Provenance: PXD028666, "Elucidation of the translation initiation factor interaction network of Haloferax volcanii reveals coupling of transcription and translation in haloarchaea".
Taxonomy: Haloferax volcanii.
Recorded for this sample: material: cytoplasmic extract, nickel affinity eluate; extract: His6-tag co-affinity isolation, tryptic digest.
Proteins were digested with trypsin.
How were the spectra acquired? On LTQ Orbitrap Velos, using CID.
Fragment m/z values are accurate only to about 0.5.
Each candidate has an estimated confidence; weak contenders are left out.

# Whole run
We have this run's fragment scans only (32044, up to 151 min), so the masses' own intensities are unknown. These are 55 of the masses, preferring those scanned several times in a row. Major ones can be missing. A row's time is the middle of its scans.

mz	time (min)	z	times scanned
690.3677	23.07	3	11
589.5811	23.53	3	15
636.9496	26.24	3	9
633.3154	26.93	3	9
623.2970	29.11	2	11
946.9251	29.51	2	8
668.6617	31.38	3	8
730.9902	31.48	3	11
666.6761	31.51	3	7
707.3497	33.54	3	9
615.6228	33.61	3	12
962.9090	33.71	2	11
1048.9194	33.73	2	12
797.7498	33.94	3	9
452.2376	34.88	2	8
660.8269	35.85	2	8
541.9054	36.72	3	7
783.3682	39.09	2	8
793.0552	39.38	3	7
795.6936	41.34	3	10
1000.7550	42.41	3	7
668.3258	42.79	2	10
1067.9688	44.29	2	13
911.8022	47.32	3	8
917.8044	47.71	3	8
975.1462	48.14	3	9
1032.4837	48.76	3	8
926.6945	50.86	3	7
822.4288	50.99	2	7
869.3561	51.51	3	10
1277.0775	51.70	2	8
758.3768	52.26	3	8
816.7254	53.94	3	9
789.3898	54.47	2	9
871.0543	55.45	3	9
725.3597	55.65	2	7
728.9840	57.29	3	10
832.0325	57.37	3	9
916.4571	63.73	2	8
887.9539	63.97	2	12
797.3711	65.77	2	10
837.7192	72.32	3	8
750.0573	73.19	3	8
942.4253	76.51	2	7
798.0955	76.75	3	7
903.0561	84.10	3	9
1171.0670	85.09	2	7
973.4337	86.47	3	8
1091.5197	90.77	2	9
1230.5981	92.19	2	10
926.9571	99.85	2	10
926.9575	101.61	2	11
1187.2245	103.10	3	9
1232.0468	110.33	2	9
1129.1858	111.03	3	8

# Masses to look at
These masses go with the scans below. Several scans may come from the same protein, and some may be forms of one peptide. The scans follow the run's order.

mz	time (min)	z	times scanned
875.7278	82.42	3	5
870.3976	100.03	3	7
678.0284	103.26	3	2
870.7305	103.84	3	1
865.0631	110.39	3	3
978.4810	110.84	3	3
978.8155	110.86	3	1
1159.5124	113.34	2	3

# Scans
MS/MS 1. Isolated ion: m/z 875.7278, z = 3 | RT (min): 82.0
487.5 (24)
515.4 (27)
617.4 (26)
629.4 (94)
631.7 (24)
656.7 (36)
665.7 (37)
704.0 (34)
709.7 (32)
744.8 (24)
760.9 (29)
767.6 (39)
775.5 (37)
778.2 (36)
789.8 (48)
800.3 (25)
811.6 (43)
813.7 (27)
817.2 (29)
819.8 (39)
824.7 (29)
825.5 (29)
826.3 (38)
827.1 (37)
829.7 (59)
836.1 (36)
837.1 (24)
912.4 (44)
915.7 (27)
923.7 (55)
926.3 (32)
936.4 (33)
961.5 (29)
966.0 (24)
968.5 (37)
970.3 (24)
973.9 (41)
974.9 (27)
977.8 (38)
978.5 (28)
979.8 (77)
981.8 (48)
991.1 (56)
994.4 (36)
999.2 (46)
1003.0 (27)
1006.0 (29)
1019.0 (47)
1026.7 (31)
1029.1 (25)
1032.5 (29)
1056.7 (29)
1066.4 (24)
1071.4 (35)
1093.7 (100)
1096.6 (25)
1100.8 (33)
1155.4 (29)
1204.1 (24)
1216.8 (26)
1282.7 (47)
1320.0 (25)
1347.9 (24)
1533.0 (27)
Fragment matches: 515.4 -> y4 | 629.4 -> y5 +N | 978.5 -> y8 +TTM[Oxidation] | 760.9 -> y12^2 | 923.7 -> y15^2 +NPD | 617.4 -> b11^2 | 1533.0 -> b13 +LW | 824.7 -> b14^2 +D | 999.2 -> b17^2 +TTM[Oxidation]
Peptide call: FKGLGEM[Oxidation]NPDQLWDTTM[Oxidation]NPENR
Confidence: 90%

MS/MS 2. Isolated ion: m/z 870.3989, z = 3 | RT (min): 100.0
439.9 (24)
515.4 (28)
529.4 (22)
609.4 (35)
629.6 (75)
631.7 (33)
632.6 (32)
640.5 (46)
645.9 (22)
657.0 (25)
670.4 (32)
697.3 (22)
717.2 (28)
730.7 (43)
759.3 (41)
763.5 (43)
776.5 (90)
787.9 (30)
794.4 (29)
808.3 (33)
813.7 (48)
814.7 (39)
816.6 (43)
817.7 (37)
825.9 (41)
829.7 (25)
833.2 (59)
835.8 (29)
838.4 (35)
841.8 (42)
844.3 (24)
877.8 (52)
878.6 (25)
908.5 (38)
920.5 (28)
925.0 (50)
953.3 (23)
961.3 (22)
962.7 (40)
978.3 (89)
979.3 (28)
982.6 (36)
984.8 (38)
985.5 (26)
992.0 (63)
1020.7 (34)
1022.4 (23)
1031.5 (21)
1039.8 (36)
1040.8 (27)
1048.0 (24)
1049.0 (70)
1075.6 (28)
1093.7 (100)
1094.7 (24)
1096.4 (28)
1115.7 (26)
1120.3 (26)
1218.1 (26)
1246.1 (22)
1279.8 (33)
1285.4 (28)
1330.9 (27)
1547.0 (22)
Relative to scan 1, the neutral mass is about 15.99 Da lighter. Shared peaks include that scan's y4 and y5. Shifted by that mass, divided by the ion's charge: scan 1's b11^2 to 609.4, b14^2 to 816.6.
Fragment matches: 515.4 -> y4 | 629.6 -> y5 +N | 776.5 -> y6 +M[Oxidation] | 1093.7 -> y9 +DTT | 1279.8 -> y10 +W | 640.5 -> y10^2 | 763.5 -> b7 | 609.4 -> b11^2 | 1330.9 -> b12 +L | 759.3 -> b13^2 +W | 816.6 -> b14^2 +D | 1048.0 -> b18^2 | 1218.1 -> b21^2 +PEN | 1075.6 -> y9-H2O | 657.0 -> b12-H2O^2 | 877.8 -> y7 or b8 | 1094.7 -> y9+i
Peptide call: FKGLGEMNPDQLWDTTM[Oxidation]NPENR
Confidence: 99%

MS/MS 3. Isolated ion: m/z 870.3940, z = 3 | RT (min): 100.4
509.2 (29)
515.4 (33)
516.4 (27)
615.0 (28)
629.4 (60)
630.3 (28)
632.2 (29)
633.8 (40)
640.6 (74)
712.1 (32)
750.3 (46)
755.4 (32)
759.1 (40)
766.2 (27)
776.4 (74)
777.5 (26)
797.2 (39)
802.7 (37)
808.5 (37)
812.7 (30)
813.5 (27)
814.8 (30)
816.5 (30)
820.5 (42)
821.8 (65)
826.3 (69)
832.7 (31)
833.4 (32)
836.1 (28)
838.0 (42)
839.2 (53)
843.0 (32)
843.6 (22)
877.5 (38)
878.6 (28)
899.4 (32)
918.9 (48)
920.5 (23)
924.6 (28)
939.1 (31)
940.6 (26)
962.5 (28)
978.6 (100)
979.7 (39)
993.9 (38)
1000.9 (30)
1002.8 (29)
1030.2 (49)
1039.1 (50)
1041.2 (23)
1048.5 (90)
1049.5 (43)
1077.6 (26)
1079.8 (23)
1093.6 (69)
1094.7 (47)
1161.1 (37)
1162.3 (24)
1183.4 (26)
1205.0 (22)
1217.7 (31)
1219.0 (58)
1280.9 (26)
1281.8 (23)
Same precursor as scan 2 and at about the same time. The peaks in common include scan 2's b13^2, b14^2, y4, y5, y6 and y9.
Fragment matches: 515.4 -> y4 | 629.4 -> y5 +N | 776.4 -> y6 +M[Oxidation] | 978.6 -> y8 +TT | 1093.6 -> y9 +D | 821.8 -> y21^3 | 1217.7 -> b11 | 759.1 -> b13^2 +LW | 816.5 -> b14^2 +D | 1161.1 -> b20^2 | 877.5 -> y7 or b8 | 630.3 -> y5+i | 777.5 -> y6+i | 979.7 -> y8+i | 1094.7 -> y9+i
Peptide call: FKGLGEMNPDQLWDTTM[Oxidation]NPENR
Confidence: 90%

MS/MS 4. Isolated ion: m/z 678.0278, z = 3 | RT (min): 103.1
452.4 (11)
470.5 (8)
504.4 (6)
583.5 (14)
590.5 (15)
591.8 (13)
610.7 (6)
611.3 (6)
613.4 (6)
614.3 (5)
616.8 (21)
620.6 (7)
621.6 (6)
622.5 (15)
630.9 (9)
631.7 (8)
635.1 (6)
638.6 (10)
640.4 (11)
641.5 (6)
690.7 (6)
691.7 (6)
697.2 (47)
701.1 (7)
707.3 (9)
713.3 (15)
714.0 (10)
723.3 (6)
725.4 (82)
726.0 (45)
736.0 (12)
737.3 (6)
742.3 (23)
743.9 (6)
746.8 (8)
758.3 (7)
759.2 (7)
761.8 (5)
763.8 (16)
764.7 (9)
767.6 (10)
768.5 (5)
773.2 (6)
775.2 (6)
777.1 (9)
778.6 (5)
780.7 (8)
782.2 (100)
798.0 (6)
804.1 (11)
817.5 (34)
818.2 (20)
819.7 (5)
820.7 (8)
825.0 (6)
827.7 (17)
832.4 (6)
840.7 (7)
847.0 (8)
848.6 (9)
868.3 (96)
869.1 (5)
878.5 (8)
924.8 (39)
Fragment matches: 878.5 -> y7 | 590.5 -> y10^2 +GDE | 697.2 -> y13^2 +GGV | 725.4 -> y14^2 +G | 782.2 -> y15^2 +I | 817.5 -> y16^2 +A | 868.3 -> y17^2 +T | 924.8 -> y18^2 +I | 470.5 -> b5 | 583.5 -> b6 +I | 640.4 -> b7 +G | 452.4 -> b5-H2O | 641.5 -> b7+i
Peptide call: ALITAIGGGVGDEFDIEKAR
Confidence: 99%

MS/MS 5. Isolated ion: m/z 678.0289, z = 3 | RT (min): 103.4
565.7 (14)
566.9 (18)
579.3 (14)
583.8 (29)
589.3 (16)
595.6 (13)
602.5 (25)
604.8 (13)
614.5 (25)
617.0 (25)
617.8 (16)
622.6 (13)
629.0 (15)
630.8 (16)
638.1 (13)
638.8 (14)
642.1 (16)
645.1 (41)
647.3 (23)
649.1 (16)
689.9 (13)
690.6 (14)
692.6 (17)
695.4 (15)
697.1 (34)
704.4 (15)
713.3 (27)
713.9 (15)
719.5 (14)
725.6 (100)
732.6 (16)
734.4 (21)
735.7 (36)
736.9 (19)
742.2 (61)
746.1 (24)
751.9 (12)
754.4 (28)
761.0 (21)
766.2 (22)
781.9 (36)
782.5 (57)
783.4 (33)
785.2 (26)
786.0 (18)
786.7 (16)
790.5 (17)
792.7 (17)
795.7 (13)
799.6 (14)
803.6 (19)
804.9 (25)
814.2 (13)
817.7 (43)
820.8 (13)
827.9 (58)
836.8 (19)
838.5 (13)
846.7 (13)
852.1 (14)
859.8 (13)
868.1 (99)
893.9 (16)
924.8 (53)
The same precursor as scan 4 and at about the same time. The peaks in common include scan 4's y13^2, y14^2, y15^2, y16^2, y17^2 and y18^2.
Fragment matches: 697.1 -> y13^2 | 725.6 -> y14^2 +G | 781.9 -> y15^2 +I | 817.7 -> y16^2 +A | 868.1 -> y17^2 +T | 924.8 -> y18^2 +I | 754.4 -> b9
Peptide call: ALITAIGGGVGDEFDIEKAR
Confidence: 90%

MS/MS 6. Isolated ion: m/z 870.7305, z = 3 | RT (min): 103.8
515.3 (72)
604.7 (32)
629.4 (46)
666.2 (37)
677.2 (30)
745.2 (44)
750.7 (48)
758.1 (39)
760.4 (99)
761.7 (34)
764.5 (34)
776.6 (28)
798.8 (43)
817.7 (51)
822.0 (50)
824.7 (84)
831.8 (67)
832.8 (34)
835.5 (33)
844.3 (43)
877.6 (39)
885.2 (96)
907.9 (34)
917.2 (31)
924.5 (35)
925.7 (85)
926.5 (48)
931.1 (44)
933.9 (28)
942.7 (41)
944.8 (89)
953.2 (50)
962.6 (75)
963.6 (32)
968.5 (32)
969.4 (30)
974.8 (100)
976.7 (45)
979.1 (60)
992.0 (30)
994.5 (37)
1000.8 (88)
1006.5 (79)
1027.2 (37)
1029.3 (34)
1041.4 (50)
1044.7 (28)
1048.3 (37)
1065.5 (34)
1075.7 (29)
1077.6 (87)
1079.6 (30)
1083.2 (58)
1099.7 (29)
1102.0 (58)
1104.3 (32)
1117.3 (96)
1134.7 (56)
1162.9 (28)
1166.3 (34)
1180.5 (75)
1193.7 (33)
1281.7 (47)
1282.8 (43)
Fragment matches: 515.3 -> y4 | 629.4 -> y5 +N | 760.4 -> y6 +M | 962.6 -> y8 +TT | 1077.6 -> y9 +D | 924.5 -> y15^2 | 1083.2 -> y18^2 +GEM | 877.6 -> b8 | 963.6 -> y8+i
Peptide call: FKGLGEMNPDQ[Deamidated]LW[Oxidation]DTTMNPENR
Confidence: 35%
Other possibilities: none of these, 65%

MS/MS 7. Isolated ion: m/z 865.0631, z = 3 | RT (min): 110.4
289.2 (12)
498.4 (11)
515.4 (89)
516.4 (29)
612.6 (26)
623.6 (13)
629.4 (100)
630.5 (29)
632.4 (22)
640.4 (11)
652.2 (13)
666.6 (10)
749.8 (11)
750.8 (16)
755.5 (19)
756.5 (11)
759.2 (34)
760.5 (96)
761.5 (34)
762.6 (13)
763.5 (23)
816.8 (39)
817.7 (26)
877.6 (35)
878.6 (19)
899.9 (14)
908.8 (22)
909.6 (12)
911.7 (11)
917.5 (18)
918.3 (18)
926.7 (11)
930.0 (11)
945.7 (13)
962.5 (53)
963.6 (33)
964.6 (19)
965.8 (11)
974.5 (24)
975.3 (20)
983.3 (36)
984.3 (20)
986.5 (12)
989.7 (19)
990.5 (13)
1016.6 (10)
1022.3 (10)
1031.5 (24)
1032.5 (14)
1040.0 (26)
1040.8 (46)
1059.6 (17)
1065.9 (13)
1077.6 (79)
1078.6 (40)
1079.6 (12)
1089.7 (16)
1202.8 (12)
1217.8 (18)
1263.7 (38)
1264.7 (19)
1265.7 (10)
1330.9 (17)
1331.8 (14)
Compared with scan 3, this peptide measures about 15.99 Da lighter. Recurring here: that scan's b11, b13^2, y4 and y5. Moved by the same mass: scan 3's y6 to 760.5, y8 to 962.5, y9 to 1077.6.
Fragment matches: 289.2 -> y2 +NR | 515.4 -> y4 +PE | 629.4 -> y5 +N | 760.5 -> y6 +M | 962.5 -> y8 +TT | 1077.6 -> y9 +D | 1263.7 -> y10 +W | 632.4 -> b6 | 763.5 -> b7 +M | 877.6 -> b8 +N | 1089.7 -> b10 +PD | 1217.8 -> b11 +Q | 1330.9 -> b12 +L | 759.2 -> b13^2 +W | 917.5 -> b16^2 +DTT | 983.3 -> b17^2 +M | 1040.0 -> b18^2 +N | 498.4 -> y4-NH3 | 908.8 -> b16-H2O^2 | 516.4 -> y4+i | 630.5 -> y5+i | 761.5 -> y6+i | 878.6 -> b8+i | 963.6 -> y8+i | 1078.6 -> y9+i | 1264.7 -> y10+i | 1331.8 -> b12+i
Peptide call: FKGLGEMNPDQLWDTTMNPENR
Confidence: 99%

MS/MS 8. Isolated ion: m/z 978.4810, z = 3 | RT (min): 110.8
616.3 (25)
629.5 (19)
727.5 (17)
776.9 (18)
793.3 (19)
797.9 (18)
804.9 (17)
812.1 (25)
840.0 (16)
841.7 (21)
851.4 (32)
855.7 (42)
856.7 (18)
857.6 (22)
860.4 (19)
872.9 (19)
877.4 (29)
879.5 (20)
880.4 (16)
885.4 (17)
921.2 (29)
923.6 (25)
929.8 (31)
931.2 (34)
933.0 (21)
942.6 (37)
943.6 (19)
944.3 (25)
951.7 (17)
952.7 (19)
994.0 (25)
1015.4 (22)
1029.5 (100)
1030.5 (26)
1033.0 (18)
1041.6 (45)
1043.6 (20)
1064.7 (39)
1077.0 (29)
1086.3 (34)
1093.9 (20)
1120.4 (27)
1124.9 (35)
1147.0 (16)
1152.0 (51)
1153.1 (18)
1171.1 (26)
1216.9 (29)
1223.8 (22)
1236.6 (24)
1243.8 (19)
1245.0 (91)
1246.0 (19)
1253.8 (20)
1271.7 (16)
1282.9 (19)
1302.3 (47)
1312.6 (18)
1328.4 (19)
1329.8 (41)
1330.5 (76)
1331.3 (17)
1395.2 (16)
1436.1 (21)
Compared with scan 7, the neutral mass is about 340.25 Da heavier. Shared peaks include that scan's b8 and b12. Shifted by that mass: scan 7's y2 to 629.5 (y5 here), y4 to 855.7 (y7 here).
Fragment matches: 629.5 -> y5 | 855.7 -> y7 +PE | 1086.3 -> y18^2 | 1152.0 -> y19^2 +M | 1245.0 -> y21^2 +GE | 1329.8 -> y23^2 +GL | 877.4 -> b8 | 1330.5 -> b12 | 929.8 -> b24^3 or y24^3 | 856.7 -> y7+i
Peptide call: FKGLGEMNPDQLWDTTMNPENRVLK
Confidence: 90%

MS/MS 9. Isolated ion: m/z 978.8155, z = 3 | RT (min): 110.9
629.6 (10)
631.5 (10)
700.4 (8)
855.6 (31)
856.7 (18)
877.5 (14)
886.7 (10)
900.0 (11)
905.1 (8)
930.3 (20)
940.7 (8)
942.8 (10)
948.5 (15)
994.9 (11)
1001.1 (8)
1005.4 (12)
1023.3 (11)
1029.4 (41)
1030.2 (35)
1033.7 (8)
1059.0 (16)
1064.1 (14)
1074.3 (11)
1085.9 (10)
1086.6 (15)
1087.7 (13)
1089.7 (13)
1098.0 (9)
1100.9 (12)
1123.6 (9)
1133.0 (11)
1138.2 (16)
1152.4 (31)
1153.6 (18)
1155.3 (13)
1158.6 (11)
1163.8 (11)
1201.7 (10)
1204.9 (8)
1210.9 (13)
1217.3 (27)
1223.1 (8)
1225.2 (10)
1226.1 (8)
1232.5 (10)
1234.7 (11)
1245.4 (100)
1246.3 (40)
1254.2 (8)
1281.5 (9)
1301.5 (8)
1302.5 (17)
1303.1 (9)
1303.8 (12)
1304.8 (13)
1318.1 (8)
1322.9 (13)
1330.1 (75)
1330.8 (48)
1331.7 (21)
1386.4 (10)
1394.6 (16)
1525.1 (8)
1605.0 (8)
Fragment matches: 629.6 -> y5 | 855.6 -> y7 +PE | 1201.7 -> y10 +TMN | 1029.4 -> y17^2 | 1301.5 -> y22^2 | 1330.1 -> y23^2 +G | 877.5 -> b8 | 1089.7 -> b10 +PD | 1330.8 -> b12 +QL | 1394.6 -> b24^2 | 856.7 -> y7+i | 1331.7 -> b12+i
Peptide call: FKGLGEMNPDQLWDTTMNPENRVLK as its M+1 isotope
Confidence: 40%
Other possibilities: FKGLGEMNPDQ[Deamidated]LWDTTMNPENRVLK, 30%; FKGLGEMNPDQLWDTTMN[Deamidated]PENRVLK, 5%; none of these, 25%

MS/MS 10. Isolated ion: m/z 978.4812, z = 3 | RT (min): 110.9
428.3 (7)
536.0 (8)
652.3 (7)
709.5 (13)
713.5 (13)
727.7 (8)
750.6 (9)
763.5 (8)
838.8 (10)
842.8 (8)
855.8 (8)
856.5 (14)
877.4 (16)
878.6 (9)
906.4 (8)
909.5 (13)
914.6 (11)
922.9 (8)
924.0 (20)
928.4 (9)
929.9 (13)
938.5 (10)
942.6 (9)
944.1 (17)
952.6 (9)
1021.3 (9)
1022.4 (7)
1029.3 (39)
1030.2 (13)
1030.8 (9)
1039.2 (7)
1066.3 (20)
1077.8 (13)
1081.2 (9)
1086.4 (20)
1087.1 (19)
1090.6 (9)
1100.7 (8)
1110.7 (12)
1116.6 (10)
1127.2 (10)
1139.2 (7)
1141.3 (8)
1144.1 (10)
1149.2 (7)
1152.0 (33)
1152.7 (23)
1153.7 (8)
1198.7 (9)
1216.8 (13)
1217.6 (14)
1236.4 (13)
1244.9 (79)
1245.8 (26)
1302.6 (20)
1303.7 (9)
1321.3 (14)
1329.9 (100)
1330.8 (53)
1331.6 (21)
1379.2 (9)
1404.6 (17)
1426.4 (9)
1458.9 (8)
Same precursor as scan 8 and at about the same time. The peaks in common include that scan's b8, y7, y18^2, y19^2, y21^2 and y23^2.
Fragment matches: 855.8 -> y7 | 1100.7 -> y9 +MN | 1302.6 -> y11 +TT | 709.5 -> y12^2 +D | 922.9 -> y15^2 +QLW | 1029.3 -> y17^2 +PD | 1086.4 -> y18^2 +N | 1152.0 -> y19^2 +M | 1244.9 -> y21^2 +GE | 1329.9 -> y23^2 +GL | 763.5 -> b7 | 877.4 -> b8 +N | 1217.6 -> b11 +PDQ | 952.6 -> y8-NH3 | 1144.1 -> b20-H2O^2 | 929.9 -> b24^3 or y24^3 | 878.6 -> b8+i | 1303.7 -> y11+i
Peptide call: FKGLGEMNPDQLWDTTMNPENRVLK
Confidence: 99%

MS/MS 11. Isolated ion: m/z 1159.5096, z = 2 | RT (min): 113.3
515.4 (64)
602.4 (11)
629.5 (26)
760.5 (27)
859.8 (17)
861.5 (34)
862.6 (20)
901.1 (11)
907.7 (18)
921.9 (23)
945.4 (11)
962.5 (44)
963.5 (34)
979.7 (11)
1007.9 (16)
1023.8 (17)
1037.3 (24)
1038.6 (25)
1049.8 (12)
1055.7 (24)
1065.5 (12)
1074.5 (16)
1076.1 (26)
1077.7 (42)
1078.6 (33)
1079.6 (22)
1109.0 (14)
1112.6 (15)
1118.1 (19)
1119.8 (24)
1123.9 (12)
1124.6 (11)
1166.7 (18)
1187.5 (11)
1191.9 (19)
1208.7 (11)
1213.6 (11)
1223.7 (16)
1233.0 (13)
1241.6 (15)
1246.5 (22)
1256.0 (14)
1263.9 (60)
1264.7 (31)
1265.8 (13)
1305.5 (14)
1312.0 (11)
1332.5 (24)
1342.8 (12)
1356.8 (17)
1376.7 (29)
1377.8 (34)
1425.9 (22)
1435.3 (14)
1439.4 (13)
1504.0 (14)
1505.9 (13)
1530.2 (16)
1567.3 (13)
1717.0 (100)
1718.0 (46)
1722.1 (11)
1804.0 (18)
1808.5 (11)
Compared with scan 7, the neutral mass is about 275.16 Da lighter. The peaks in common include scan 7's y4, y5, y6, y8, y9 and y10. Shifted by that mass: scan 7's b8 to 602.4 (b6 here), b12 to 1055.7 (b10 here).
Fragment matches: 515.4 -> y4 | 629.5 -> y5 +N | 760.5 -> y6 +M | 861.5 -> y7 +T | 962.5 -> y8 +T | 1077.7 -> y9 +D | 1263.9 -> y10 +W | 1376.7 -> y11 +L | 1717.0 -> y14 +PDQ | 602.4 -> b6 | 1055.7 -> b10 | 1241.6 -> b11 +W | 1356.8 -> b12 +D | 1804.0 -> b16 | 1038.6 -> b10-NH3 | 1223.7 -> b11-H2O | 862.6 -> y7+i | 963.5 -> y8+i | 1078.6 -> y9+i | 1264.7 -> y10+i | 1718.0 -> y14+i
Peptide call: GLGEMNPDQLWDTTMNPENR
Confidence: 99%

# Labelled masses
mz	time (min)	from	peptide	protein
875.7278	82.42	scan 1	FKGLGEM[Oxidation]NPDQLWDTTM[Oxidation]NPENR	gyrB
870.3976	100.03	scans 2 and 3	FKGLGEMNPDQLWDTTM[Oxidation]NPENR	gyrB
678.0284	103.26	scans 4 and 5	ALITAIGGGVGDEFDIEKAR	gyrB
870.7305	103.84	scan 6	FKGLGEMNPDQ[Deamidated]LW[Oxidation]DTTMNPENR (only a guess)	gyrB, if the peptide is right
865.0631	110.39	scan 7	FKGLGEMNPDQLWDTTMNPENR	gyrB
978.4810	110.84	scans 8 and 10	FKGLGEMNPDQLWDTTMNPENRVLK	gyrB
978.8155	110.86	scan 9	FKGLGEMNPDQLWDTTMNPENRVLK as its M+1 isotope (only a guess)	gyrB, if the peptide is right
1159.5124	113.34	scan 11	GLGEMNPDQLWDTTMNPENR	gyrB

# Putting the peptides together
- Scans 1, 2, 3, 4, 5, 7, 8, 10 and 11: 4 peptides of DNA gyrase subunit B (gyrB, D4GZ01). These scans cover residues 474-493 and 574-598 of its 639 residues. Scans 6 and 9 may belong here too.